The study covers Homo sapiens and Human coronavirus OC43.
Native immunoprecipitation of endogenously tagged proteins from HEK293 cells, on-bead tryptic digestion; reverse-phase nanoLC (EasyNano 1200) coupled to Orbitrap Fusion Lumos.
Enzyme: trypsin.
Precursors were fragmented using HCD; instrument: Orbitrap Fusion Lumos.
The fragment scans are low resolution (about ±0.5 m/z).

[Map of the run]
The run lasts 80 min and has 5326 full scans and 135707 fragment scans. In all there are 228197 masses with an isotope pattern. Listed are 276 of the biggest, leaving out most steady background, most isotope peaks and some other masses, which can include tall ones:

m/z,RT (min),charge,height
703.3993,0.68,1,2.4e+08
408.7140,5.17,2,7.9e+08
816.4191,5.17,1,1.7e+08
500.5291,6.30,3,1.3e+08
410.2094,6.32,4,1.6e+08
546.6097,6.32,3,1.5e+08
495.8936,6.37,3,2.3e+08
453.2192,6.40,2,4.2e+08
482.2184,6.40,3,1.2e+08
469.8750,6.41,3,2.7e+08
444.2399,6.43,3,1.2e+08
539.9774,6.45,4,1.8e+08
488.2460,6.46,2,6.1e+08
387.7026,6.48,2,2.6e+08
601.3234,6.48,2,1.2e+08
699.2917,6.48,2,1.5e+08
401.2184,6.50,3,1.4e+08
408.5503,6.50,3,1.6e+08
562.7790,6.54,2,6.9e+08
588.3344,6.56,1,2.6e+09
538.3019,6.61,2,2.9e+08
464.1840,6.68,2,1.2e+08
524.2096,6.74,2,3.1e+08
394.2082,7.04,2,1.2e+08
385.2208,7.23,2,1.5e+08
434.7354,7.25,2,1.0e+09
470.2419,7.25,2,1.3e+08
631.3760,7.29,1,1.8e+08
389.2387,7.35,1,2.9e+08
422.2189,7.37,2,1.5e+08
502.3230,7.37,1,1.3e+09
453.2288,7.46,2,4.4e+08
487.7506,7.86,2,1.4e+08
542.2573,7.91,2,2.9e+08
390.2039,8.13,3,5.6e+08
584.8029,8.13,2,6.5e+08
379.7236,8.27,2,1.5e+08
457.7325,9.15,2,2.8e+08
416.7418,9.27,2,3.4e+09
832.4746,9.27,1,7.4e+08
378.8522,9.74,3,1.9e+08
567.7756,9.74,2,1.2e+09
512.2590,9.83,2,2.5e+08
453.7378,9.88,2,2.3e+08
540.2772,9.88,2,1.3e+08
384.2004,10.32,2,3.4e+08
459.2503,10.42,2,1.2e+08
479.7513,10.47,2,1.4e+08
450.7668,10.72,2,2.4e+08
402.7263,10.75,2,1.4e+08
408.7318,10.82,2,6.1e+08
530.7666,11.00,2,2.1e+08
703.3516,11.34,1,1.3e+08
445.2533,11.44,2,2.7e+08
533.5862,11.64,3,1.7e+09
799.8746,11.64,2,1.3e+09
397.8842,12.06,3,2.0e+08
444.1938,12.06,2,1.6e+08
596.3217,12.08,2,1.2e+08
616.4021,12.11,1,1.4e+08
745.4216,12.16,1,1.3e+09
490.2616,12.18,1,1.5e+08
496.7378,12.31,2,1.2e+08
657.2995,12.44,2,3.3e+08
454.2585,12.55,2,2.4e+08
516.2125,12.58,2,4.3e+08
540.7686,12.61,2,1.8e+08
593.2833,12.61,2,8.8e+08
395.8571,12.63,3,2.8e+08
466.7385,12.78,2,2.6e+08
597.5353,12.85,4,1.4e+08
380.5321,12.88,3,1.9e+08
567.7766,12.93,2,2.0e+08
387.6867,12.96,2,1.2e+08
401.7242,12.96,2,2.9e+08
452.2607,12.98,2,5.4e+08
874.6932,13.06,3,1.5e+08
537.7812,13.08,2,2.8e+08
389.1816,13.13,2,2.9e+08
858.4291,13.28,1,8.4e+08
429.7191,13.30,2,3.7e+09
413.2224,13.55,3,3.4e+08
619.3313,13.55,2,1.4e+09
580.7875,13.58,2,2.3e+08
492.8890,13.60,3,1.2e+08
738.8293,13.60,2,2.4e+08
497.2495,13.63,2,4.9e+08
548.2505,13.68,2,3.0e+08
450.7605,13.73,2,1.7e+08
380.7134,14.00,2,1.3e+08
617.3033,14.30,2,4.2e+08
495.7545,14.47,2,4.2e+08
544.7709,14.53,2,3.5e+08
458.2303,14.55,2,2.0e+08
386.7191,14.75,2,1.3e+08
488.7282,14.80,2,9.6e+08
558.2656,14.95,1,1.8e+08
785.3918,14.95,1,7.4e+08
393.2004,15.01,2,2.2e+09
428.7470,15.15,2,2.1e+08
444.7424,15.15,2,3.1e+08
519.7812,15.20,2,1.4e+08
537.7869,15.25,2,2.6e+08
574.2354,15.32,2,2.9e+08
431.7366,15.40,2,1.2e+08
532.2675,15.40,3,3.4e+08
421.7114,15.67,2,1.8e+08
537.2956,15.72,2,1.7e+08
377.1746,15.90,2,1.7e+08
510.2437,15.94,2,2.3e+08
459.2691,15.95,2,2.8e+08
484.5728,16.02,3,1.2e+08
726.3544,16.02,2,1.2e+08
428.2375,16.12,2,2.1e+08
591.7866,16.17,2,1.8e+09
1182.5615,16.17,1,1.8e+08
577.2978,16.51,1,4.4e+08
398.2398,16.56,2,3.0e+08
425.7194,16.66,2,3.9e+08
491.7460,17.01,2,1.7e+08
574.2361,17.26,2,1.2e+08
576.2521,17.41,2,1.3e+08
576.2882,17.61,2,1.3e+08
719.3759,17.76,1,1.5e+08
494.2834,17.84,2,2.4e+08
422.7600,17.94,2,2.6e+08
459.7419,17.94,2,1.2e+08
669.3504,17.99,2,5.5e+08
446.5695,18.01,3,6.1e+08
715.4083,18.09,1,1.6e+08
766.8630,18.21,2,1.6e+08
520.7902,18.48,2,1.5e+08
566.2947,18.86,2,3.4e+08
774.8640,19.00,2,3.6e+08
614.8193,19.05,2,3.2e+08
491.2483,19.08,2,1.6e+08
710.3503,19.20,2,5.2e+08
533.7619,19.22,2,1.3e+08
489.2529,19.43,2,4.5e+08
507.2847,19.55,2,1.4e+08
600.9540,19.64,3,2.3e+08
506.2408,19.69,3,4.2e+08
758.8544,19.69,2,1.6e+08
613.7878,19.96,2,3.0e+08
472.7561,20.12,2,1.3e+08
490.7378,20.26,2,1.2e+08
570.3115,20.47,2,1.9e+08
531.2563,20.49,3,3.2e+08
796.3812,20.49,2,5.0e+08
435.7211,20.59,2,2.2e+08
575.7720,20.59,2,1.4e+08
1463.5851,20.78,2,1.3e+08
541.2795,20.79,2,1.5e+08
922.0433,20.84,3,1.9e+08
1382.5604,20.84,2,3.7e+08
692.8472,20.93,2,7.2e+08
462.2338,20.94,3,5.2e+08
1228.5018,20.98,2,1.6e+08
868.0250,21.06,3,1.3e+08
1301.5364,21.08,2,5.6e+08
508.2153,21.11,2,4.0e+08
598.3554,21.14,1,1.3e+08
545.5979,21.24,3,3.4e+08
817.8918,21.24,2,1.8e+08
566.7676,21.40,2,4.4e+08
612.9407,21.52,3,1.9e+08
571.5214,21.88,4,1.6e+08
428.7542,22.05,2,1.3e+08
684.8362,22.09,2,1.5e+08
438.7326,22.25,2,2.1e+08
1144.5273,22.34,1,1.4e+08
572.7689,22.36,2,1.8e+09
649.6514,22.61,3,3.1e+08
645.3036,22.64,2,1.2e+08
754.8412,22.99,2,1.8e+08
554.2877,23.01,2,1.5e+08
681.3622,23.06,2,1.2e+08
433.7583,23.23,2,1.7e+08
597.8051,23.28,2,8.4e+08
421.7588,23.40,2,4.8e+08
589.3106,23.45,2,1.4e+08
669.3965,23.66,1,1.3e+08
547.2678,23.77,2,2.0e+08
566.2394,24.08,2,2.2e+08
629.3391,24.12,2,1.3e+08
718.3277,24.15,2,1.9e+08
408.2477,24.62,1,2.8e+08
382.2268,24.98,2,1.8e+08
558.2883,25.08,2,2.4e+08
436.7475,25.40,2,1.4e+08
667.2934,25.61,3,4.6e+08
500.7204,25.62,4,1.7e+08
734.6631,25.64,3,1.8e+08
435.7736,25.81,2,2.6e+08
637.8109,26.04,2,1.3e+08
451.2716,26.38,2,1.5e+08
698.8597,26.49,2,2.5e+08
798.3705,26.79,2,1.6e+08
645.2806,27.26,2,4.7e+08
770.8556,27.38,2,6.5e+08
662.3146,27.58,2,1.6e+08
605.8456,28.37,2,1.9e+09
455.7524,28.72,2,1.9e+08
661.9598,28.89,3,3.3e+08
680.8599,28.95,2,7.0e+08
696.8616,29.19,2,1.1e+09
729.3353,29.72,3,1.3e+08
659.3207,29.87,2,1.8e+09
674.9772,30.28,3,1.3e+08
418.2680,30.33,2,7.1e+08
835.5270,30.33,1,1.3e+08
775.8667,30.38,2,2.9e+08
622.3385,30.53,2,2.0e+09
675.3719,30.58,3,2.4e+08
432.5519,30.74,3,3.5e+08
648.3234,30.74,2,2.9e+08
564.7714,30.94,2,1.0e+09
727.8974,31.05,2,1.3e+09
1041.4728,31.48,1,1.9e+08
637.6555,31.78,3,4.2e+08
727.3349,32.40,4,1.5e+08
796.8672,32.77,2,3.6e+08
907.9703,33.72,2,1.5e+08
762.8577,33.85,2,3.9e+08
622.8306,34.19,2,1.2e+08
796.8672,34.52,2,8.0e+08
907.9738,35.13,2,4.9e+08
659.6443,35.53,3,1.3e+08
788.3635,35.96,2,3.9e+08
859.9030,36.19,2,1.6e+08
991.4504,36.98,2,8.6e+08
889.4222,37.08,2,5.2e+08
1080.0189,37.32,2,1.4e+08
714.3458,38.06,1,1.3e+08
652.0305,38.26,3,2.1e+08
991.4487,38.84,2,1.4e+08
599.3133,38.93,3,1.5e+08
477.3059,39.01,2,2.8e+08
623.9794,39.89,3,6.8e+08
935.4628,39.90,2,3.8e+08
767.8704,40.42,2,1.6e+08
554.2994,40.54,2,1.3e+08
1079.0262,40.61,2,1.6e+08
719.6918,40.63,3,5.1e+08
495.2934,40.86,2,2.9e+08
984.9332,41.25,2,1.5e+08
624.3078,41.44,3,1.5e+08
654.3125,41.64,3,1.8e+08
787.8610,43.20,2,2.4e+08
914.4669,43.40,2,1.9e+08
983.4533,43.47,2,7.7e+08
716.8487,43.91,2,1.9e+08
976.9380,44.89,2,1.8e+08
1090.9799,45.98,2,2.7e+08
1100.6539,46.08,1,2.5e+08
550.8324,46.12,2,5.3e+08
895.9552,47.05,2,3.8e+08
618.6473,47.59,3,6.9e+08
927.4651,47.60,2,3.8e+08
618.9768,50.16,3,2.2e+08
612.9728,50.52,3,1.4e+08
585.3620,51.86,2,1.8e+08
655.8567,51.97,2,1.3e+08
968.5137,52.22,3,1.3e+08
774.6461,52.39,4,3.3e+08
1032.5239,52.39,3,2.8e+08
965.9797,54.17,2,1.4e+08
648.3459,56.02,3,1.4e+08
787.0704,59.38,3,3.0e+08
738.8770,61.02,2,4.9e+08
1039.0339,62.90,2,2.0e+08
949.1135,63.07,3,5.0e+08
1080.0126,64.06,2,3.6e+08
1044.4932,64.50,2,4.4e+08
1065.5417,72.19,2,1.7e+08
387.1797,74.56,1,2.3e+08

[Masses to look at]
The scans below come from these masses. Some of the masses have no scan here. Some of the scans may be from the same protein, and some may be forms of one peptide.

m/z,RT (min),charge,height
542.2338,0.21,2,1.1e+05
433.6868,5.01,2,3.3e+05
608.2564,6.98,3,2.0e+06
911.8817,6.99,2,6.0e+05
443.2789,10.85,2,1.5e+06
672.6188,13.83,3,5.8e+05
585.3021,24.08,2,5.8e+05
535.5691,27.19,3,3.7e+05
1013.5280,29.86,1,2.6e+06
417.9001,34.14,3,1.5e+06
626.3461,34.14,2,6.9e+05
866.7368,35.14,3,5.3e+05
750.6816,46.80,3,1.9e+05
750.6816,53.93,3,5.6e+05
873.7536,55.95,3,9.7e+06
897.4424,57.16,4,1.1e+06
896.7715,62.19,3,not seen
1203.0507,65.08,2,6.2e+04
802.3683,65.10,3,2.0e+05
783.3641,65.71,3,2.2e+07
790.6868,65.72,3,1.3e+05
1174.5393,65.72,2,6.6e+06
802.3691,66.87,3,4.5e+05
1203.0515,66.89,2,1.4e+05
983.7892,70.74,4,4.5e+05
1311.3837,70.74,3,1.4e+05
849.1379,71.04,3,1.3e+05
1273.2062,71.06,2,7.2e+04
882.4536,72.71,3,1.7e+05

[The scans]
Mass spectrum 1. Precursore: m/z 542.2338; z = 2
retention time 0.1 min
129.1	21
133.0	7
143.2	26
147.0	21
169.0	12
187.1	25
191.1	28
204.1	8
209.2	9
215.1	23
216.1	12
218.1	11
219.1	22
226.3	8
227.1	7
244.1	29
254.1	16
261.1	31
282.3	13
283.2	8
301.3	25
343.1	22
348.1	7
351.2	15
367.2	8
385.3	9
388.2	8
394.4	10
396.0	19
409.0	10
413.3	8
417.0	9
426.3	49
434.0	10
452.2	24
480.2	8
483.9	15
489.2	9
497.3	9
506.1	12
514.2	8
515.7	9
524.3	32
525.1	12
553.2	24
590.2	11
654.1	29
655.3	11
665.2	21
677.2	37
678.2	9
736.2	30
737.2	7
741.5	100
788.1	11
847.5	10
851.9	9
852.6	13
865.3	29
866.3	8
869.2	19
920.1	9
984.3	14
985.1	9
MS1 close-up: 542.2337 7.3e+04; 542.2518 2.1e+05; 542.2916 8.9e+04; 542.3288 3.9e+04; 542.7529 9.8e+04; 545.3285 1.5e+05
Candidate sequences:
1) SMEAGSSTEGK (prob. 99%)
From: Solute carrier family 23 member 2 (SLC23A2, Q9UGH3)
Assigned peaks:
| m/z | ion |
|---|---|
| 261.1 | y5²⁺ |
| 736.2 | y8 |
| 865.3 | y9 |
| 219.1 | b2 |
| 129.1 | y1-H2O |
| 665.2 | y7 |
| 147.0 | y1 |
| 590.2 | y6-H2O |
| 204.1 | y2 |
| 866.3 | y9+i |
| 348.1 | b3 |
| 737.2 | y8+i |

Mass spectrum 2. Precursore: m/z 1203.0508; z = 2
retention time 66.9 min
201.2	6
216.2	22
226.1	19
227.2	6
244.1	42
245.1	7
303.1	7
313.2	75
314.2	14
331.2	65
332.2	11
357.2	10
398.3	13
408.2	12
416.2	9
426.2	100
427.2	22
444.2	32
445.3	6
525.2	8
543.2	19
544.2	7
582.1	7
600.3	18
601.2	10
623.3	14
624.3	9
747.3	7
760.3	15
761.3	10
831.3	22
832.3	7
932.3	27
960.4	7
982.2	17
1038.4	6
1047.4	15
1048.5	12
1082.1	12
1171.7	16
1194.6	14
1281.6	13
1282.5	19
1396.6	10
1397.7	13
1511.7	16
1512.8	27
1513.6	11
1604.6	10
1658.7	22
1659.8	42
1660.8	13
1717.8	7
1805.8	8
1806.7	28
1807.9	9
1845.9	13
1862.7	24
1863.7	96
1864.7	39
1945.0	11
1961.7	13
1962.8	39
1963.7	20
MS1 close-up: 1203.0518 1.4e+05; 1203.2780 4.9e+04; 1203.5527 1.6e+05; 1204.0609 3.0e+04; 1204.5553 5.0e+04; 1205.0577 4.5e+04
Candidate sequences:
1) [Carbamidomethyl]-DASIVGFFDDSFSEAHSEFLK (prob. 65%)
From: Protein disulfide-isomerase A3 (PDIA3, P30101), if the peptide is right
Assigned peaks:
| m/z | ion |
|---|---|
| 426.2 | b4-H2O |
| 313.2 | b3-H2O |
| 331.2 | b3 |
| 244.1 | b2 |
| 444.2 | b4 |
| 932.3 | y16²⁺ |
| 1862.7 | y16 |
| 831.3 | y7 |
| 1658.7 | y14 |
| 216.2 | a2 |
| 427.2 | b4-H2O+i |
| 543.2 | b5 |
| 226.1 | b2-H2O |
| 600.3 | b6 |
| 1511.7 | y13 |
| 760.3 | y6 |
| 1047.4 | y9 |
| 1194.6 | y10 |
| 623.3 | y5 |
| 1281.6 | y11 |
| 1961.7 | y17 |
| 1845.9 | y16-NH3 |
| 1048.5 | y9+i |
| 1396.6 | y12 |
| 416.2 | a4 |
| 525.2 | b5-H2O |
| 1805.8 | y15 |
| 582.1 | b6-H2O |
| 832.3 | y7+i |
| 747.3 | b7 |
| 544.2 | b5+i |
| 960.4 | y8 |
| 303.1 | a3 |
| 1038.4 | y18²⁺ |
| 445.3 | b4+i |

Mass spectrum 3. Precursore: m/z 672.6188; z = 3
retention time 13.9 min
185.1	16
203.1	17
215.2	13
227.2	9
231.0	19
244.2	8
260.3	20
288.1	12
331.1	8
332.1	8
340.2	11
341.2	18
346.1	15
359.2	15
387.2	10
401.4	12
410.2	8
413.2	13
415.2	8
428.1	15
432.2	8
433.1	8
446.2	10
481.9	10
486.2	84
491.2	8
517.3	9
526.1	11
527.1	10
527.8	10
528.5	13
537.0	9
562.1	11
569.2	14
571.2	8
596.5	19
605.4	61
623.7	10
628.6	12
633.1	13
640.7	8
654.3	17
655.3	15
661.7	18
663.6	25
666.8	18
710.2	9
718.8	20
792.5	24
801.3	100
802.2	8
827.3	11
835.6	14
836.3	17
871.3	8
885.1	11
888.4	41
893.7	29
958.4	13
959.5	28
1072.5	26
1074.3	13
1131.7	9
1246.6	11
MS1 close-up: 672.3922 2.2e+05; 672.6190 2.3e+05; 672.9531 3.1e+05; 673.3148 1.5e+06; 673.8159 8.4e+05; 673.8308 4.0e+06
Candidate sequences:
1) DDDSFNLHNSNSTHQER (prob. 99%)
From: Vasculin (GPBP1, Q86WP2)
Assigned peaks:
| m/z | ion |
|---|---|
| 605.4 | y10²⁺ |
| 893.7 | y15²⁺ |
| 1072.5 | y9 |
| 792.5 | y13²⁺ |
| 718.8 | y12²⁺ |
| 231.0 | b2 |
| 666.8 | prec-H2O³⁺ |
| 661.7 | y11²⁺ |
| 203.1 | a2 |
| 836.3 | y14²⁺ |
| 346.1 | b3 |
| 569.2 | y4 |
| 958.4 | y8 |
| 562.1 | b5-H2O |
| 537.0 | y9²⁺ |
| 433.1 | b4 |
| 871.3 | y7 |
| 432.2 | y3 |

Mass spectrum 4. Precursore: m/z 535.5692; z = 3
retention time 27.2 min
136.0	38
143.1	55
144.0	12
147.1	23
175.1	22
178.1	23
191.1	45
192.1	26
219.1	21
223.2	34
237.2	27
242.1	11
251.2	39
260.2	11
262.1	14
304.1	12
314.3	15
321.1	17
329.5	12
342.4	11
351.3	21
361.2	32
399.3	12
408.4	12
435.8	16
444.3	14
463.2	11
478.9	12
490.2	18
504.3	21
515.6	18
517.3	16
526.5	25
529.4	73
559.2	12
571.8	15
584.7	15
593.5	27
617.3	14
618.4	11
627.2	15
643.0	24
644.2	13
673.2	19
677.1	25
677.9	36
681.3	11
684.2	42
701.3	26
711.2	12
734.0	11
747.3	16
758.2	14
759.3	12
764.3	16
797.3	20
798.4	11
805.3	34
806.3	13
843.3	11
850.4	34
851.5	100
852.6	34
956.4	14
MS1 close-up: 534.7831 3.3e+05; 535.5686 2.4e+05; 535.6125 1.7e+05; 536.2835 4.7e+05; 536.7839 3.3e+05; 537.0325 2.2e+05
Candidate sequences:
1) C[Carbamidomethyl]C[Carbamidomethyl]VETSALGHEWR (prob. 99%)
From: Pericentrin (PCNT, O95613)
Assigned peaks:
| m/z | ion |
|---|---|
| 684.2 | y5 |
| 361.2 | y2 |
| 593.5 | y10²⁺ |
| 643.0 | y11²⁺ |
| 175.1 | y1 |
| 797.3 | y6 |
| 490.2 | y3 |
| 321.1 | b2 |
| 627.2 | y4 |
| 314.3 | y4²⁺ |
| 399.3 | y6²⁺ |
| 798.4 | y6+i |

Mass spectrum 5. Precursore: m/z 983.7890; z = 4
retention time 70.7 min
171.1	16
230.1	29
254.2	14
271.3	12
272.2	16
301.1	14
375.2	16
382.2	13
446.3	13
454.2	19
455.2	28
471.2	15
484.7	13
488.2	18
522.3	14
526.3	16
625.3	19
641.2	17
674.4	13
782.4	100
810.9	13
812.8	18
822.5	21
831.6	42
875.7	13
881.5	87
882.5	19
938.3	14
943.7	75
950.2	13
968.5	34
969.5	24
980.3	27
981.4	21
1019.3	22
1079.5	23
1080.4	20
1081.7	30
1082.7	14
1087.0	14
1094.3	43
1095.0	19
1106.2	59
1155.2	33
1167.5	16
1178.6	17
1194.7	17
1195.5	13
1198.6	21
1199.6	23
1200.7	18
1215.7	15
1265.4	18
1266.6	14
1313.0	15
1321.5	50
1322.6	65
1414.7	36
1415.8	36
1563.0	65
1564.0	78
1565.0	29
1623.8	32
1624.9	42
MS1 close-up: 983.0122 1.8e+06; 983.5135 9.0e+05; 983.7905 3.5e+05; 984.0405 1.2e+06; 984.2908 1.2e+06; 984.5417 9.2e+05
Candidate sequences:
1) GLTQAFGGFLIWPDNKPAEEVVPASILLHSNIASLVK (prob. 90%)
From: Dihydroxyacetone phosphate acyltransferase (GNPAT, O15228)
Assigned peaks:
| m/z | ion |
|---|---|
| 782.4 | y15²⁺ |
| 881.5 | y25³⁺ |
| 1564.0 | y15+i |
| 1563.0 | y15 |
| 1321.5 | y25²⁺ |
| 1094.3 | y21²⁺ |
| 831.6 | y8 |
| 1414.7 | y26²⁺ |
| 968.5 | y9 |
| 1081.7 | y10 |
| 969.5 | y9+i |
| 454.2 | b5-NH3 |
| 1178.6 | y33³⁺ |
| 1194.7 | y11 |
| 171.1 | b2 |
| 272.2 | b3 |
| 471.2 | b5 |
| 1082.7 | y10+i |
| 254.2 | b3-H2O |
| 1087.0 | b20²⁺ or y30³⁺ |
| 810.9 | y23³⁺ |
| 446.3 | y4 |
| 382.2 | b4-H2O |

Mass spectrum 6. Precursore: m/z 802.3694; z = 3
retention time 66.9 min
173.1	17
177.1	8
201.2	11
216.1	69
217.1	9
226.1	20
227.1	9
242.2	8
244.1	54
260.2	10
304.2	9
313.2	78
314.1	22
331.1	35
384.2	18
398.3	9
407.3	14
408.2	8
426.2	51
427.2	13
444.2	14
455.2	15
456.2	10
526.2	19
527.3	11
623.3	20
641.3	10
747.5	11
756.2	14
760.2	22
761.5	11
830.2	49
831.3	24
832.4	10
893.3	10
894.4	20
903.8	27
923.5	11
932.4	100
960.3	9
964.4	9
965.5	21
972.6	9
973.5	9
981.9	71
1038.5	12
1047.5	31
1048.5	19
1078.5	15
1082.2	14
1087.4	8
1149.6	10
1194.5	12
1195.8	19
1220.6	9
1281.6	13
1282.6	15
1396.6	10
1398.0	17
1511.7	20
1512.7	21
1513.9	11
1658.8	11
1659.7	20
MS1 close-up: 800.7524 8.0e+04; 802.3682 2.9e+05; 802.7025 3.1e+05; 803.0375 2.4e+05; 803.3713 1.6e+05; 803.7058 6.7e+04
Candidate sequences:
1) [Carbamidomethyl]-DASIVGFFDDSFSEAHSEFLK (prob. 85%)
2) D[Carbamidomethyl]ASIVGFFDDSFSEAHSEFLK (prob. 5%)
Same sequence; the site is what is uncertain.
From: Protein disulfide-isomerase A3 (PDIA3, P30101)
Assigned peaks for the first candidate:
| m/z | ion |
|---|---|
| 313.2 | b3-H2O |
| 981.9 | y17²⁺ |
| 216.1 | a2 |
| 244.1 | b2 |
| 426.2 | b4-H2O |
| 830.2 | y14²⁺ |
| 331.1 | b3 |
| 1047.5 | y9 |
| 903.8 | y15²⁺ |
| 831.3 | y7 |
| 760.2 | y6 |
| 1512.7 | y13+i |
| 623.3 | y5 |
| 226.1 | b2-H2O |
| 894.4 | b8 |
| 1511.7 | y13 |
| 1048.5 | y9+i |
| 173.1 | b1 |
| 444.2 | b4 |
| 756.2 | y13²⁺ |
| 407.3 | y3 |
| 1281.6 | y11 |
| 427.2 | b4-H2O+i |
| 1194.5 | y10 |
| 1038.5 | y18²⁺ |
| 747.5 | y13-H2O²⁺ or b7 |
| 1658.8 | y14 |
| 1396.6 | y12 |
| 832.4 | y7+i |
| 260.2 | y2 |
| 641.3 | y11²⁺ |
| 960.3 | y8 |
| 972.6 | y17-H2O²⁺ |
| 242.2 | y2-H2O |

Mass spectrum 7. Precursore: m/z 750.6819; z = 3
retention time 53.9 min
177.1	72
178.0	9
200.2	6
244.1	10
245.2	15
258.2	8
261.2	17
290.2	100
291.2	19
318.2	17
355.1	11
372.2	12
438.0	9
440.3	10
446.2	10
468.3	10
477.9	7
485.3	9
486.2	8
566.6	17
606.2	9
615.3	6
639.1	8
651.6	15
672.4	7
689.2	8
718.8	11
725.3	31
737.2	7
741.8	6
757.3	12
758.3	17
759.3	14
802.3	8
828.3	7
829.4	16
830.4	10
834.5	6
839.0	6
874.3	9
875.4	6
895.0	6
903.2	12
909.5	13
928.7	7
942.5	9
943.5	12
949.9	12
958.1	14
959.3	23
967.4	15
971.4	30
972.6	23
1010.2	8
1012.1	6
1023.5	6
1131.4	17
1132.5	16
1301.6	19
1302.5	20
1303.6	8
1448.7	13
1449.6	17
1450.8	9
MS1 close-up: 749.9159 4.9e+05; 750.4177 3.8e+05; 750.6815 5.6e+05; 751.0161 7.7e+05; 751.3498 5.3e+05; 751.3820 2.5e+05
Candidate sequences:
1) [Carbamidomethyl]-FIQENIFGIC[Carbamidomethyl]PHMTEDNK (prob. 80%)
From: Protein disulfide-isomerase A3 (PDIA3, P30101), if the peptide is right
Assigned peaks:
| m/z | ion |
|---|---|
| 290.2 | a2 |
| 177.1 | a1 |
| 725.3 | y12²⁺ |
| 971.4 | y8 |
| 1301.6 | y11 |
| 261.2 | y2 |
| 318.2 | b2 |
| 1131.4 | y9 |
| 566.6 | y9²⁺ |
| 829.4 | y14-H2O²⁺ |
| 967.4 | y16²⁺ |
| 651.6 | y11²⁺ |
| 958.1 | y16-H2O²⁺ |
| 1448.7 | y12 |
| 903.2 | y15²⁺ |
| 757.3 | b12²⁺ |
| 244.1 | y2-NH3 |
| 446.2 | b3 |
| 874.3 | y7 |
| 606.2 | y5 |
| 802.3 | b6 |
| 672.4 | b5-NH3 |
| 737.2 | y6 |
| 875.4 | y7+i |
| 1023.5 | y17²⁺ |

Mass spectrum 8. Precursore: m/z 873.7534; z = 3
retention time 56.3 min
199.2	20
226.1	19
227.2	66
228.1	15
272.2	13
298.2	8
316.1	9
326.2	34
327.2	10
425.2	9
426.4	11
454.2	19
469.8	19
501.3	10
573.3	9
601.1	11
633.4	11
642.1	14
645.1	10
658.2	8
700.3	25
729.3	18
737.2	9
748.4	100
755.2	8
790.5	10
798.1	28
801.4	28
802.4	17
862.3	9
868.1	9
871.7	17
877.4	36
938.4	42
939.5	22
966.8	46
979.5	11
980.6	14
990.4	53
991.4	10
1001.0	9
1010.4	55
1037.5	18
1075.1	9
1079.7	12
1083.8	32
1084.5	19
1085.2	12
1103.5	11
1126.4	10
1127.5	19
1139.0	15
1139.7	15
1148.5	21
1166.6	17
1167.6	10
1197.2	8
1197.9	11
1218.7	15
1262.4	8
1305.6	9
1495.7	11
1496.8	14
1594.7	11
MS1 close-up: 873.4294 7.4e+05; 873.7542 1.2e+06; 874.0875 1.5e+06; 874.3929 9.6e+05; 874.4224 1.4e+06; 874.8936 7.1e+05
Candidate sequences:
1) IRC[Carbamidomethyl]DDC[Carbamidomethyl]GFLADGLSGLNVH[Carbamidomethyl]IAMK (prob. 10%)
2) [Carbamidomethyl]-IRC[Carbamidomethyl]DDC[Carbamidomethyl]GFLADGLSGLNVHIAMK (prob. 10%)
3) IRC[Carbamidomethyl]DDC[Carbamidomethyl]GFLADGLSGLNVHIAM[Carbamidomethyl]K (prob. 5%)
Same sequence; the site is what is uncertain.
From: Zinc finger protein 407 (ZNF407, Q9C0G0), if the peptide is right
Assigned peaks for the first candidate:
| m/z | ion |
|---|---|
| 877.4 | b7 |
| 980.6 | y18²⁺ |
| 1079.7 | b19²⁺ |
| 1126.4 | y10 |
| 868.1 | prec-H2O³⁺ |
| 755.2 | y6 |

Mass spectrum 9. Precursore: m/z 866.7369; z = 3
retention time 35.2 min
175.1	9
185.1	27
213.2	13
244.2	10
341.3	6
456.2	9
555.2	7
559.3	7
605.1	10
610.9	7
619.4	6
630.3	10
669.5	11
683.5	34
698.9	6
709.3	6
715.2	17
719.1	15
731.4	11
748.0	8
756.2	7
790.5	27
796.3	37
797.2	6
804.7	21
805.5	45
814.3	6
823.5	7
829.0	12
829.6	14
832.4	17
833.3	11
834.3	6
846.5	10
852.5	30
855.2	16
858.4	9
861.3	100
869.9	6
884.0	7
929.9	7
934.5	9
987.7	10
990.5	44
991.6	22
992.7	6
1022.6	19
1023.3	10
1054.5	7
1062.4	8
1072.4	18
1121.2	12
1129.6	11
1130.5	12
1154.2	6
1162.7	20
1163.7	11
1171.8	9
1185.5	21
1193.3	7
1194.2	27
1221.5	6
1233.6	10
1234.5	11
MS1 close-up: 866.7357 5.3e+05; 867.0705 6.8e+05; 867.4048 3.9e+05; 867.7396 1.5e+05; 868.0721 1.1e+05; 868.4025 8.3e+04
Candidate sequences: not identified

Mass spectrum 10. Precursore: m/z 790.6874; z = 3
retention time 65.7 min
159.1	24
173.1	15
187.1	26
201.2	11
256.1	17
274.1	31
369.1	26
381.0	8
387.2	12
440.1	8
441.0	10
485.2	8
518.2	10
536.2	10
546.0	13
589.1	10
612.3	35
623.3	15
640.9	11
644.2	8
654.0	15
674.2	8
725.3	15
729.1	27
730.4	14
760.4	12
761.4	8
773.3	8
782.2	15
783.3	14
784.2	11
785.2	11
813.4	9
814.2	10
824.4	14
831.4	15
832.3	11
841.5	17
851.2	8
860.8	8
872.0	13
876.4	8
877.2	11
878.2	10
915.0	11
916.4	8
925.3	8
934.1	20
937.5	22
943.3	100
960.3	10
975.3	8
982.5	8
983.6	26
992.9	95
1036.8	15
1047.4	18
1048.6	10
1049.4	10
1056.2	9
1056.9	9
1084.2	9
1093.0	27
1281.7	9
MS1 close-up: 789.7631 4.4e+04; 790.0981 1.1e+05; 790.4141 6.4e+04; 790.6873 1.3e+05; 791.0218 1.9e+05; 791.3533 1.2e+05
Against scan 6, this peptide measures about 35.05 Da lighter. Shared peaks include scan 6's y5, y6, y7, y9 and y11.
Candidate sequences:
1) DASIVGFFDDSFSEAHSEFLK + a sodium ion in place of a proton (+21.982 Da) (site open) (prob. 90%)
From: Protein disulfide-isomerase A3 (PDIA3, P30101)
Assigned peaks:
| m/z | ion |
|---|---|
| 943.3 | y16²⁺ |
| 992.9 | y17²⁺ |
| 274.1 | b3 |
| 369.1 | b4-H2O |
| 187.1 | b2 |
| 159.1 | a2 |
| 1047.4 | y9 |
| 256.1 | b3-H2O |
| 831.4 | y7 |
| 623.3 | y5 |
| 760.4 | y6 |
| 387.2 | b4 |
| 518.2 | y4-H2O |
| 1048.6 | y9+i |
| 536.2 | y4 or b10-H2O²⁺ |
| 813.4 | y7-H2O |
| 1056.2 | b19²⁺ |
| 1281.7 | y11 |
| 982.5 | b18²⁺ |

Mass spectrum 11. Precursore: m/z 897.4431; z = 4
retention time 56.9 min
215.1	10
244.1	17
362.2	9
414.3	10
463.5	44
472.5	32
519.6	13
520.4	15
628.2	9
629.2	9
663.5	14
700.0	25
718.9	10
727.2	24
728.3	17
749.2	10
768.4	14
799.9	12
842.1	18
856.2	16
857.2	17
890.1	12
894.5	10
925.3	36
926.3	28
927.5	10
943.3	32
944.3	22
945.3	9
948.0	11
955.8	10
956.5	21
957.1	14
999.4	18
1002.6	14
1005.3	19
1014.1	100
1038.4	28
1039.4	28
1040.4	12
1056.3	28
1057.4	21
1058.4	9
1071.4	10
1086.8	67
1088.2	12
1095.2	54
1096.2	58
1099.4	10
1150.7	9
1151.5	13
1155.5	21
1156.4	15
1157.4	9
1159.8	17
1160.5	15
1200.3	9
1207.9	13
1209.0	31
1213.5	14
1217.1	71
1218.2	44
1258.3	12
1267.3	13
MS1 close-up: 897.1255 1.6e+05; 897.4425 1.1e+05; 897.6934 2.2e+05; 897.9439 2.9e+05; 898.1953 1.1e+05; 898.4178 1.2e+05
Candidate sequences:
1) FAH[Carbamidomethyl]TNVESLVNEYDDNGEGIILFRPSHLTNK (prob. 20%)
2) [Carbamidomethyl]-FAHTNVESLVNEYDDNGEGIILFRPSHLTNK (prob. 5%)
Same sequence; the site is what is uncertain.
From: Protein disulfide-isomerase A3 (PDIA3, P30101), if the peptide is right
Assigned peaks for the first candidate:
| m/z | ion |
|---|---|
| 1217.1 | y21²⁺ |
| 1095.2 | y19²⁺ |
| 925.3 | b8-H2O or b24-H2O³⁺ |
| 472.5 | b8²⁺ |
| 943.3 | b8 |
| 1039.4 | b9-NH3 |
| 1038.4 | b9-H2O or b27³⁺ |
| 1056.3 | b9 |
| 700.0 | b12²⁺ |
| 727.2 | b6 |
| 944.3 | b8+i |
| 1155.5 | b10 |
| 1057.4 | b9+i |
| 244.1 | y2-NH3 |
| 1159.8 | y20²⁺ |
| 856.2 | b7 |
| 1156.4 | b10+i |
| 663.5 | y11²⁺ |
| 1040.4 | b9-NH3+i |
| 955.8 | y17²⁺ |
| 1099.4 | y9 |
| 362.2 | y3 |
| 628.2 | b5 |

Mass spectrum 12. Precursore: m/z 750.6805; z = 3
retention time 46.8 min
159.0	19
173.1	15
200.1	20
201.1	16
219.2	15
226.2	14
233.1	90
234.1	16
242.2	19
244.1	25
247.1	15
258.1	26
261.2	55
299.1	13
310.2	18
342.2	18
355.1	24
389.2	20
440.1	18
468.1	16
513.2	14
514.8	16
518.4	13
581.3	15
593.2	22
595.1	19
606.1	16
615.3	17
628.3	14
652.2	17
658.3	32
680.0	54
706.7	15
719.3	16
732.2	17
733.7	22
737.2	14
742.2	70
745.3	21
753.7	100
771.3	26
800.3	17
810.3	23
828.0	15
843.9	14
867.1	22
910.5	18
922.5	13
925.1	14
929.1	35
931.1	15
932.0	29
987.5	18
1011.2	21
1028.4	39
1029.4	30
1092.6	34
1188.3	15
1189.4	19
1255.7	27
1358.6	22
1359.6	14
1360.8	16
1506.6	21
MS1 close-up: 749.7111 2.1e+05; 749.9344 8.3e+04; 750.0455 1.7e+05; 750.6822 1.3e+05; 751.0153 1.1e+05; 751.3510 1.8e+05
Candidate sequences:
1) FIQENIFGIC[Carbamidomethyl]PH[Carbamidomethyl]MTEDNK (prob. 70%)
From: Protein disulfide-isomerase A3 (PDIA3, P30101), if the peptide is right
Assigned peaks:
| m/z | ion |
|---|---|
| 753.7 | y12²⁺ |
| 233.1 | a2 |
| 261.2 | y2 or b2 |
| 680.0 | y11²⁺ |
| 1028.4 | y8 |
| 929.1 | b15-H2O²⁺ |
| 1029.4 | y8+i |
| 810.3 | y13²⁺ |
| 1358.6 | y11 |
| 867.1 | y14²⁺ |
| 389.2 | b3 |
| 595.1 | y9²⁺ |
| 615.3 | b5-NH3 |
| 719.3 | y6-H2O |
| 514.8 | y8²⁺ |
| 737.2 | y6 |
| 1359.6 | y11+i |
| 922.5 | y15-H2O²⁺ |

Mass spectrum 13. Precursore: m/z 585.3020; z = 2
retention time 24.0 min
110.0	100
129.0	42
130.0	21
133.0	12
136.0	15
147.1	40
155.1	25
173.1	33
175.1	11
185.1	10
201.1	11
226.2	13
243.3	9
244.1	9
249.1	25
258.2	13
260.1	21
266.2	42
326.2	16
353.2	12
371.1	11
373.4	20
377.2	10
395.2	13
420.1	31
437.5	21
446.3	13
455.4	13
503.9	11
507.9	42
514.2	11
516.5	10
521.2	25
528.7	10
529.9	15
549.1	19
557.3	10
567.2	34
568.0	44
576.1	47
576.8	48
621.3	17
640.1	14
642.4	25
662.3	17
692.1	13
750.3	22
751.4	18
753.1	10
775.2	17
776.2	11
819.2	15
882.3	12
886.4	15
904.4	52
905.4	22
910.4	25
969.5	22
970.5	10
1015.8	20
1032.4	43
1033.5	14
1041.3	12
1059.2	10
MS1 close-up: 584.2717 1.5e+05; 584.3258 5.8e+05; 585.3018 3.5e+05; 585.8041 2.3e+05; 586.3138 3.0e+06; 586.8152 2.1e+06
Candidate sequences:
1) HQELLEC[Carbamidomethyl]LK (prob. 99%)
From: Pericentrin (PCNT, O95613)
Assigned peaks:
| m/z | ion |
|---|---|
| 904.4 | y7 |
| 576.1 | prec-H2O²⁺ |
| 1032.4 | y8 |
| 507.9 | b4 or y8-H2O²⁺ |
| 129.0 | y1-H2O |
| 266.2 | b2 |
| 147.1 | y1 |
| 420.1 | y3 |
| 910.4 | b7 |
| 249.1 | b2-NH3 |
| 750.3 | b6 |
| 905.4 | y7+i |
| 260.1 | y2 |
| 549.1 | y4 |
| 775.2 | y6 |
| 621.3 | b5 |
| 662.3 | y5 |
| 886.4 | y7-H2O |
| 1033.5 | y8+i |
| 395.2 | b3 |
| 776.2 | y6+i |
| 377.2 | b3-H2O |

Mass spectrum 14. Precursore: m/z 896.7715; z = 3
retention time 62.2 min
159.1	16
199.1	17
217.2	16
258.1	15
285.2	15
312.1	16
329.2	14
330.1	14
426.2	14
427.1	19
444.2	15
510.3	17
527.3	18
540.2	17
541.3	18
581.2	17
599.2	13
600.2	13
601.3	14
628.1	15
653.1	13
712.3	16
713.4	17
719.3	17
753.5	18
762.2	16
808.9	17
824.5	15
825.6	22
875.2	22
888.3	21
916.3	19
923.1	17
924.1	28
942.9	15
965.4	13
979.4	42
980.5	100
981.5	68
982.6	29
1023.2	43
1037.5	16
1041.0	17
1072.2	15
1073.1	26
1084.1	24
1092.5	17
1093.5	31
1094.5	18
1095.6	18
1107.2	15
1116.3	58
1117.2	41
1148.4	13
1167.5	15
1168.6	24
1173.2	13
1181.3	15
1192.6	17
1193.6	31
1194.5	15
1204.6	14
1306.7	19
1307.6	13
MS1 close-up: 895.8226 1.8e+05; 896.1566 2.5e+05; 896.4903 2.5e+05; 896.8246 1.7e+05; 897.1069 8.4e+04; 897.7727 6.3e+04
Candidate sequences:
1) ESLQSVDVLREEVSEILDEM[Oxidation]SHK (prob. 99%)
From: Dihydroxyacetone phosphate acyltransferase (GNPAT, O15228)
Assigned peaks:
| m/z | ion |
|---|---|
| 1116.3 | y19²⁺ |
| 1023.2 | y17²⁺ |
| 916.3 | y15²⁺ |
| 527.3 | b5-H2O |
| 199.1 | b2-H2O |
| 217.2 | b2 |
| 762.2 | y6 |
| 312.1 | b3-H2O |
| 1204.6 | y10 |
| 965.4 | y16²⁺ |

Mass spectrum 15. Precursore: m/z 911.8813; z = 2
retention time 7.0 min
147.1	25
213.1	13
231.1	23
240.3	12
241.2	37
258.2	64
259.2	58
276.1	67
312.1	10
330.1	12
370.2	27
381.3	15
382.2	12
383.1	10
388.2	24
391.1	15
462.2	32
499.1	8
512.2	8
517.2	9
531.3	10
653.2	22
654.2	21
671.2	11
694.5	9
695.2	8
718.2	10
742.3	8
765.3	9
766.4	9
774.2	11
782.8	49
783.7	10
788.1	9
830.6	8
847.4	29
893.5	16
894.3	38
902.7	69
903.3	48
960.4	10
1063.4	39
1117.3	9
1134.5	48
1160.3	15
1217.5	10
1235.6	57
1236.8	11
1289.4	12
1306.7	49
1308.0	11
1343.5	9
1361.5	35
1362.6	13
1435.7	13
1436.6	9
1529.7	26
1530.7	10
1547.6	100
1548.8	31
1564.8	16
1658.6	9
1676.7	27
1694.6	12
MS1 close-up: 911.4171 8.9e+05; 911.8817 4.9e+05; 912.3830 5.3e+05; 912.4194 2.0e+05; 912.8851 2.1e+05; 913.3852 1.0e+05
Candidate sequences:
1) EEEEATASERNDADEK (prob. 99%)
From: G patch domain-containing protein 4 (GPATCH4, Q5T3I0)
Assigned peaks:
| m/z | ion |
|---|---|
| 1547.6 | b14 |
| 902.7 | prec-H2O²⁺ |
| 276.1 | y2 |
| 258.2 | y2-H2O |
| 1235.6 | y11 |
| 1306.7 | y12 |
| 782.8 | y14²⁺ |
| 1134.5 | y10 |
| 1063.4 | y9 |
| 241.2 | b2-H2O |
| 1361.5 | b12 |
| 462.2 | y4 |
| 1548.8 | b14+i |
| 847.4 | y7 or b8 |
| 370.2 | b3-H2O |
| 1676.7 | b15 or y15-NH3 |
| 1529.7 | b14-H2O |
| 147.1 | y1 |
| 388.2 | b3 |
| 231.1 | a2 |
| 1564.8 | y14 |
| 391.1 | y3 |
| 1362.6 | b12+i |
| 1435.7 | y13 |
| 671.2 | b6-H2O |
| 1217.5 | y11-H2O |
| 1530.7 | b14-H2O+i |
| 517.2 | b4 |
| 1658.6 | b15-H2O |
| 1436.6 | y13+i |
| 1343.5 | b12-H2O |
| 742.3 | b7-H2O |
| 499.1 | b4-H2O |

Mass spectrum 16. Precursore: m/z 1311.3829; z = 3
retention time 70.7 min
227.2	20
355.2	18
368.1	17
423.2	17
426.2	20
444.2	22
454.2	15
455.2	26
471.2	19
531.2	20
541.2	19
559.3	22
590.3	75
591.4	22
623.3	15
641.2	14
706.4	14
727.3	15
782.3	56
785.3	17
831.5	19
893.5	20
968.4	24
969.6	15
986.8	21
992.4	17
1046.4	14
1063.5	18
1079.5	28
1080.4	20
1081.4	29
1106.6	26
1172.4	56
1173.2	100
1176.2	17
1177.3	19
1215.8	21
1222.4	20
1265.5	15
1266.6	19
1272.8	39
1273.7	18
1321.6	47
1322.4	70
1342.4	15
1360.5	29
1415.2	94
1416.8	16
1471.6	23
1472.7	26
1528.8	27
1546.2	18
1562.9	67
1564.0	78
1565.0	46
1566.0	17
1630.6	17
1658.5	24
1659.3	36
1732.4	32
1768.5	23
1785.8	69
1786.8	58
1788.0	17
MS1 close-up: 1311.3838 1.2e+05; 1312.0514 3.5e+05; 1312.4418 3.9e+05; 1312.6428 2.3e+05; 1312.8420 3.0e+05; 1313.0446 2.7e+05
The same neutral mass as scan 5, in a different charge state and at about the same time. Shared peaks include that scan's b5, y8, y9, y10, y15, y15²⁺ and y25²⁺.
Candidate sequences:
1) GLTQAFGGFLIWPDNKPAEEVVPASILLHSNIASLVK (prob. 60%)
From: Dihydroxyacetone phosphate acyltransferase (GNPAT, O15228), if the peptide is right
Assigned peaks:
| m/z | ion |
|---|---|
| 1564.0 | y15+i |
| 1562.9 | y15 |
| 782.3 | y15²⁺ |
| 1321.6 | y25²⁺ |
| 1272.8 | y24²⁺ |
| 1360.5 | a13 or b26-H2O²⁺ |
| 1081.4 | y10 |
| 968.4 | y9 |
| 471.2 | b5 |
| 831.5 | y8 |
| 541.2 | y10²⁺ |
| 1063.5 | y10-H2O or b30³⁺ |
| 992.4 | b10 |
| 727.3 | y7-NH3 |
| 969.6 | y9+i |
| 454.2 | b5-NH3 |

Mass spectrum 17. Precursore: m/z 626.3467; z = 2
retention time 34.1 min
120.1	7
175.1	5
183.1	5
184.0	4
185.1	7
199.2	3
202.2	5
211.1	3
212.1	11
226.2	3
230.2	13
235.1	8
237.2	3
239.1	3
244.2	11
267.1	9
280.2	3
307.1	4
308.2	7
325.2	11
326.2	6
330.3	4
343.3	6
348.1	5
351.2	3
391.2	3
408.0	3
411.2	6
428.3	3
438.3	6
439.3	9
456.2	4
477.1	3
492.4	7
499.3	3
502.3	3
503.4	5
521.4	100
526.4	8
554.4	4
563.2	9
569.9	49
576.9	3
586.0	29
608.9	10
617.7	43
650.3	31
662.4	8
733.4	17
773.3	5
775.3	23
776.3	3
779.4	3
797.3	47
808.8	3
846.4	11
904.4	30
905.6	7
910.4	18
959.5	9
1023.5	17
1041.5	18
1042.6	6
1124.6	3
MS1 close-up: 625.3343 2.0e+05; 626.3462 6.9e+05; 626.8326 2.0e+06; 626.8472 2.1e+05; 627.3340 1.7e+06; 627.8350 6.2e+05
Candidate sequences:
1) LPHELC[Carbamidomethyl]TLIR (prob. 99%)
From: Mitochondrial-processing peptidase subunit alpha (PMPCA, Q10713)
Assigned peaks:
| m/z | ion |
|---|---|
| 521.4 | y8²⁺ |
| 569.9 | y9²⁺ |
| 617.7 | prec-H2O²⁺ |
| 904.4 | y7 |
| 775.3 | y6 |
| 1041.5 | y8 |
| 1023.5 | y8-H2O |
| 662.4 | y5 |
| 905.6 | y7+i |
| 1042.6 | y8+i |
| 175.1 | y1 |
| 348.1 | b3 |
| 183.1 | a2 |
| 330.3 | b3-H2O |
| 776.3 | y6+i |
| 502.3 | y4 |
| 211.1 | b2 |
| 477.1 | b4 |

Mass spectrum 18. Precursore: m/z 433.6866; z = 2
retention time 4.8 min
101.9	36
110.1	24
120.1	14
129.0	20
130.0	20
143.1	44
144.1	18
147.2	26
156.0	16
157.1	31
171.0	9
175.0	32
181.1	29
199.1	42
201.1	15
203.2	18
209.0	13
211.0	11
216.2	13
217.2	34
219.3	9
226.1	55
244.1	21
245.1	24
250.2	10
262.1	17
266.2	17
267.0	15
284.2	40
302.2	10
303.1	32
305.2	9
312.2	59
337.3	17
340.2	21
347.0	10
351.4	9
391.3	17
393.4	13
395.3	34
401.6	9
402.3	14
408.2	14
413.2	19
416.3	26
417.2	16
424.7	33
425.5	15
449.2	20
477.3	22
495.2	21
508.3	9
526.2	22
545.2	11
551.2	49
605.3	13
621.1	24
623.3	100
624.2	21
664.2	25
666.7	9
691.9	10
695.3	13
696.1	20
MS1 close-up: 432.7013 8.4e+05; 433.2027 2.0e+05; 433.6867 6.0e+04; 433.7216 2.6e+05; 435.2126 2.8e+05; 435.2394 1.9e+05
Candidate sequences:
1) SDLC[Carbamidomethyl]ESR (prob. 95%)
From: Pericentrin (PCNT, O95613)
Assigned peaks:
| m/z | ion |
|---|---|
| 551.2 | y4 |
| 424.7 | prec-H2O²⁺ |
| 175.0 | y1 or a2 |
| 157.1 | y1-H2O |
| 664.2 | y5 |
| 244.1 | y2-H2O |
| 203.2 | b2 |
| 391.3 | y3 |
| 262.1 | y2 |

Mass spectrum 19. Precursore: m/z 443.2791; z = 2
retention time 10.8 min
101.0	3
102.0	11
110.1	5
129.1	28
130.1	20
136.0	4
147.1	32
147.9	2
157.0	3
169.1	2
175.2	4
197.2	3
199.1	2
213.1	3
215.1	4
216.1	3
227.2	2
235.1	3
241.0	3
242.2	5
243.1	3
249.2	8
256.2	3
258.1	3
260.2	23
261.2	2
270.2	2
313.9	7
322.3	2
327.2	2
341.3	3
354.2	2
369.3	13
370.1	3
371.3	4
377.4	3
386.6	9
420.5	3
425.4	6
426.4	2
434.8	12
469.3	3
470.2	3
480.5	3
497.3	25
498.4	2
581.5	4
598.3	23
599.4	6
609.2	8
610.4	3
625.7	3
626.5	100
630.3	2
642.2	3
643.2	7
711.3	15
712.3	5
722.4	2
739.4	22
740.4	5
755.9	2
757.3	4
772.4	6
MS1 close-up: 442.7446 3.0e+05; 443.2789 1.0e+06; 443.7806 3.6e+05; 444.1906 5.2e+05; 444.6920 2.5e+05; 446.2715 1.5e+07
Candidate sequences:
1) QLERVLK (prob. 60%)
2) RVLQELK (prob. 10%)
Another sequence also explains some of the peaks.
Assigned peaks for the first candidate:
| m/z | ion |
|---|---|
| 626.5 | b5 |
| 147.1 | y1 |
| 129.1 | y1-H2O |
| 497.3 | y4-H2O |
| 260.2 | y2 |
| 739.4 | b6 |
| 371.3 | b3 |
| 101.0 | a1 |
| 341.3 | y3-H2O |
| 722.4 | b6-NH3 |
| 354.2 | b3-NH3 |

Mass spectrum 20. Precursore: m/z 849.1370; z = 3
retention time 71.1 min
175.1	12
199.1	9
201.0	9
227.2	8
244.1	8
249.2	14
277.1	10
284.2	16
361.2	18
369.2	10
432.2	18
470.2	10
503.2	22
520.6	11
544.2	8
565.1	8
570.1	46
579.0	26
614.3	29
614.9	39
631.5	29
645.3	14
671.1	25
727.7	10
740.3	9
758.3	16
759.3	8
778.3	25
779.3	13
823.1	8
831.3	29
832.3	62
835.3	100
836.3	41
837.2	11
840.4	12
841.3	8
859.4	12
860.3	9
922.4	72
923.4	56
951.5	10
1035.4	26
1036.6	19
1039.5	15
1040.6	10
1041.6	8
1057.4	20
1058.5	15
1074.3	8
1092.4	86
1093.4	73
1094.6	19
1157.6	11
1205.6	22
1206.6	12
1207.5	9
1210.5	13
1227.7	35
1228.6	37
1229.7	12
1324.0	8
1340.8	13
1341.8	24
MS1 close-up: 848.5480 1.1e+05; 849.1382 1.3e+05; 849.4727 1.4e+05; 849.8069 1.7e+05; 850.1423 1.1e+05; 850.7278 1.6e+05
Candidate sequences:
1) YIGPLTITPTVALIGLSGFQAAGER (prob. 99%)
From: Solute carrier family 23 member 2 (SLC23A2, Q9UGH3)
Assigned peaks:
| m/z | ion |
|---|---|
| 835.3 | y8 |
| 1092.4 | y11 |
| 1093.4 | y11+i |
| 922.4 | y9 |
| 836.3 | y8+i |
| 1227.7 | b12 |
| 614.3 | b12²⁺ or y6-NH3 |
| 631.5 | y6 |
| 1035.4 | y10 |
| 671.1 | b13²⁺ |
| 778.3 | y7 |
| 1205.6 | y12 |
| 503.2 | y5 |
| 1057.4 | b10 or b21²⁺ |
| 1036.6 | y10+i |
| 432.2 | y4 |
| 361.2 | y3 |
| 758.3 | b7 |
| 1039.5 | b10-H2O |
| 249.2 | a2 |
| 645.3 | b6 |
| 1340.8 | b13 |
| 779.3 | y7+i |
| 859.4 | b8 |
| 175.1 | y1 |
| 1206.6 | y12+i |
| 277.1 | b2 |
| 727.7 | b14²⁺ |
| 1040.6 | b10-H2O+i |
| 544.2 | b5 |
| 759.3 | b7+i |

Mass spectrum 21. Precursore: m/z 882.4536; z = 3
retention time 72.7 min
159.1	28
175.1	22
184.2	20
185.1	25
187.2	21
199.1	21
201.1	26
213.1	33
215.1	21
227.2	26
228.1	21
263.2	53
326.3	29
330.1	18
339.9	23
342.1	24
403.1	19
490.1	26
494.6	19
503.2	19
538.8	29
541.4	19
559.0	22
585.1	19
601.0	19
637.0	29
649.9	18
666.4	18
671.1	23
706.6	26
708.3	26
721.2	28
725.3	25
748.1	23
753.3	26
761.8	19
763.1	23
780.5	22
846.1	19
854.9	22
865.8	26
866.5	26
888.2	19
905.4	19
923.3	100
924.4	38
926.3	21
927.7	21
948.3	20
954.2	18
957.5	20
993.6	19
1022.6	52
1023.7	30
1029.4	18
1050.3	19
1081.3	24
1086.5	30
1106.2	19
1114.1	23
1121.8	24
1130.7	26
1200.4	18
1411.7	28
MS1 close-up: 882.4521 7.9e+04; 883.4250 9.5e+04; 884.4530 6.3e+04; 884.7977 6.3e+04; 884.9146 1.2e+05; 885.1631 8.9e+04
Candidate sequences:
1) VLLPLGC[Carbamidomethyl]LSEAEELVVGSAAFGEER (prob. 99%)
From: Peroxisome assembly protein 26 (PEX26, Q7Z412)
Assigned peaks:
| m/z | ion |
|---|---|
| 923.3 | y9 |
| 1022.6 | y10 |
| 924.4 | y9+i |
| 213.1 | b2 |
| 1023.7 | y10+i |
| 326.3 | b3 |
| 637.0 | y5 |
| 1411.7 | b13 |
| 708.3 | y6 |
| 490.1 | y4 |
| 753.3 | b7 |
| 706.6 | b13²⁺ |
| 866.5 | b8 or y8 |
| 185.1 | a2 |
| 763.1 | b14²⁺ |
| 175.1 | y1 |
| 905.4 | y9-H2O |

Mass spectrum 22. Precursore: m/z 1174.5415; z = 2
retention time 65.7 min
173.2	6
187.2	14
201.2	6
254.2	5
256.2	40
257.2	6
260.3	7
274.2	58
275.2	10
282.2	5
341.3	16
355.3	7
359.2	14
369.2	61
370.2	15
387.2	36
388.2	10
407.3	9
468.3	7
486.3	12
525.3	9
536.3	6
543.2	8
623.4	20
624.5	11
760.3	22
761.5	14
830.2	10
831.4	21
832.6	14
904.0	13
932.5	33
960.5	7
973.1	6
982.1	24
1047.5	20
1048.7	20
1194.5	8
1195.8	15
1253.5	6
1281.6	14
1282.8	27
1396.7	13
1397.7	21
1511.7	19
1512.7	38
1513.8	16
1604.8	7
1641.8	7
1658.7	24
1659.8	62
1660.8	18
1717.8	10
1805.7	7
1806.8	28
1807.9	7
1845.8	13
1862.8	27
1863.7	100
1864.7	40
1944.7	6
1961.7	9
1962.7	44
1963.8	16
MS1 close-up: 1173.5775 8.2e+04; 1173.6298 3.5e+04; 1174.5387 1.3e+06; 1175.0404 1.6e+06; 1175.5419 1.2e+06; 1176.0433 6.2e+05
Against scan 6, the neutral mass is about 57.02 Da lighter. Shared peaks include that scan's y8, y9, y10, y11, y12, y13, y14 and y14²⁺. Moved by the same mass: scan 6's b2 to 187.2, b3 to 274.2, b4 to 387.2.
Candidate sequences:
1) DASIVGFFDDSFSEAHSEFLK (prob. 99%)
From: Protein disulfide-isomerase A3 (PDIA3, P30101)
Assigned peaks:
| m/z | ion |
|---|---|
| 369.2 | b4-H2O |
| 274.2 | b3 |
| 256.2 | b3-H2O |
| 387.2 | b4 |
| 1862.8 | y16 |
| 1658.7 | y14 |
| 760.3 | y6 |
| 831.4 | y7 |
| 623.4 | y5 |
| 1047.5 | y9 |
| 1511.7 | y13 |
| 370.2 | b4-H2O+i |
| 187.2 | b2 |
| 1281.6 | y11 |
| 359.2 | a4 |
| 1396.7 | y12 |
| 1845.8 | y16-NH3 |
| 486.3 | b5 |
| 624.5 | y5+i |
| 830.2 | y14²⁺ |
| 388.2 | b4+i |
| 525.3 | b6-H2O |
| 407.3 | y3 |
| 1194.5 | y10 |
| 543.2 | b6 |
| 1805.7 | y15 |
| 1641.8 | y14-NH3 |
| 960.5 | y8 |
| 260.3 | y2 |
| 468.3 | b5-H2O |
| 536.3 | y4 |

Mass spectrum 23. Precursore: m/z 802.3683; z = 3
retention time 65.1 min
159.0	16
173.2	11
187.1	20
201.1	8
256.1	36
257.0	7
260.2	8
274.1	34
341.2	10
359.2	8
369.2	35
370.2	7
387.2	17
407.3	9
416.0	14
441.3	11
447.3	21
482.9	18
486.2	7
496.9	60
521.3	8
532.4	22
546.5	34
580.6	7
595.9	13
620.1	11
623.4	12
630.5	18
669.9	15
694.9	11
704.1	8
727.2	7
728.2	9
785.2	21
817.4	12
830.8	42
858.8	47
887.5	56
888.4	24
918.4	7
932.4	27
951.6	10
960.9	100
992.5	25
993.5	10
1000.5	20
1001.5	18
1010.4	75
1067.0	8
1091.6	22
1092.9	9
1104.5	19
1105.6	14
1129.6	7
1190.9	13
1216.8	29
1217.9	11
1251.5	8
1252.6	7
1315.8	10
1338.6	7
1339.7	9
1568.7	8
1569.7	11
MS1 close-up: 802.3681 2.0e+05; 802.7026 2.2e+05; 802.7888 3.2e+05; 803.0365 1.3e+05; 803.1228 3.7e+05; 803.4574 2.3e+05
Same precursor as scan 6, but 2 min earlier. A modification may sit on another residue here, which would move the fragments between the two sites. Shared peaks include scan 6's y2, y3 and y5.
Candidate sequences:
1) DASIVGFFDDSFSEAH[Carbamidomethyl]SEFLK (prob. 90%)
From: Protein disulfide-isomerase A3 (PDIA3, P30101)
Assigned peaks:
| m/z | ion |
|---|---|
| 960.9 | y16²⁺ |
| 1010.4 | y17²⁺ |
| 858.8 | y14²⁺ |
| 256.1 | b3-H2O |
| 369.2 | b4-H2O |
| 274.1 | b3 |
| 932.4 | y15²⁺ |
| 888.4 | y7 |
| 785.2 | y13²⁺ |
| 187.1 | b2 |
| 1104.5 | y9 |
| 387.2 | b4 |
| 159.0 | a2 |
| 669.9 | y11²⁺ |
| 1105.6 | y9+i |
| 623.4 | y5 |
| 817.4 | y6 |
| 694.9 | b13²⁺ |
| 951.6 | y16-H2O²⁺ |
| 407.3 | y3 |
| 359.2 | a4 |
| 1067.0 | y18²⁺ |
| 1568.7 | y13 |
| 260.2 | y2 |
| 1251.5 | y10 |
| 486.2 | b5 |
| 1338.6 | y11 |
| 1252.6 | y10+i |
| 370.2 | b4-H2O+i |
| 727.2 | y12²⁺ |

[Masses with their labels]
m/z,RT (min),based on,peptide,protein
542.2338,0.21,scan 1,SMEAGSSTEGK,SLC23A2
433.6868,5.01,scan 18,SDLC[Carbamidomethyl]ESR,PCNT
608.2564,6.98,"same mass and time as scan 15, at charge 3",EEEEATASERNDADEK,GPATCH4
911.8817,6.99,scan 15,EEEEATASERNDADEK,GPATCH4
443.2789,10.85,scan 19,QLERVLK (uncertain),-
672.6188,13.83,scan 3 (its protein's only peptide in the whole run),DDDSFNLHNSNSTHQER,GPBP1 (rests on one peptide)
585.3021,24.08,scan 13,HQELLEC[Carbamidomethyl]LK,PCNT
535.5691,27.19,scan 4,C[Carbamidomethyl]C[Carbamidomethyl]VETSALGHEWR,PCNT
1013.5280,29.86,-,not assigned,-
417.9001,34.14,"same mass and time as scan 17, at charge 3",LPHELC[Carbamidomethyl]TLIR,PMPCA
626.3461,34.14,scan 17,LPHELC[Carbamidomethyl]TLIR,PMPCA
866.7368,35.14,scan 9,not assigned,-
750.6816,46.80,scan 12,FIQENIFGIC[Carbamidomethyl]PH[Carbamidomethyl]MTEDNK (uncertain),"PDIA3, if the peptide is right"
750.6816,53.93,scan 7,[Carbamidomethyl]-FIQENIFGIC[Carbamidomethyl]PHMTEDNK (uncertain),"PDIA3, if the peptide is right"
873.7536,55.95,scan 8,IRC[Carbamidomethyl]DDC[Carbamidomethyl]GFLADGLSGLNVH[Carbamidomethyl]IAMK (only a guess),"ZNF407, if the peptide is right"
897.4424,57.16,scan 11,FAH[Carbamidomethyl]TNVESLVNEYDDNGEGIILFRPSHLTNK (only a guess),"PDIA3, if the peptide is right"
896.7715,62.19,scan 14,ESLQSVDVLREEVSEILDEM[Oxidation]SHK,GNPAT
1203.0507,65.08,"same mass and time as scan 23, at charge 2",DASIVGFFDDSFSEAH[Carbamidomethyl]SEFLK,PDIA3
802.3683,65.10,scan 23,DASIVGFFDDSFSEAH[Carbamidomethyl]SEFLK,PDIA3
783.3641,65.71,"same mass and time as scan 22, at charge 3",DASIVGFFDDSFSEAHSEFLK,PDIA3
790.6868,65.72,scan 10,DASIVGFFDDSFSEAHSEFLK with a sodium ion in place of a proton (+21.982 Da); the site is not settled,PDIA3
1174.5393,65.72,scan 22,DASIVGFFDDSFSEAHSEFLK,PDIA3
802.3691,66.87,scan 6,[Carbamidomethyl]-DASIVGFFDDSFSEAHSEFLK (site uncertain),PDIA3
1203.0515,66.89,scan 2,[Carbamidomethyl]-DASIVGFFDDSFSEAHSEFLK (uncertain),"PDIA3, if the peptide is right"
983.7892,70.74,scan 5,GLTQAFGGFLIWPDNKPAEEVVPASILLHSNIASLVK,GNPAT
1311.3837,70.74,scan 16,GLTQAFGGFLIWPDNKPAEEVVPASILLHSNIASLVK (uncertain),"GNPAT, if the peptide is right"
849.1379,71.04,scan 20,YIGPLTITPTVALIGLSGFQAAGER,SLC23A2
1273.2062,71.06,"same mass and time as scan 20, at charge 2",YIGPLTITPTVALIGLSGFQAAGER,SLC23A2
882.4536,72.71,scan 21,VLLPLGC[Carbamidomethyl]LSEAEELVVGSAAFGEER,PEX26

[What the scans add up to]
- Scans 1 and 20: 2 peptides of Solute carrier family 23 member 2 (SLC23A2, Q9UGH3). These scans cover residues 12-22 and 241-265 of its 650 residues.
- Scans 4, 13 and 18: 3 peptides of Pericentrin (PCNT, O95613). These scans cover residues 624-636, 1309-1317 and 2611-2617 of its 3336 residues.
- Scans 5 and 14: 2 peptides of Dihydroxyacetone phosphate acyltransferase (GNPAT, O15228). These scans cover residues 91-113 and 414-450 of its 680 residues. Scan 16 may belong here too.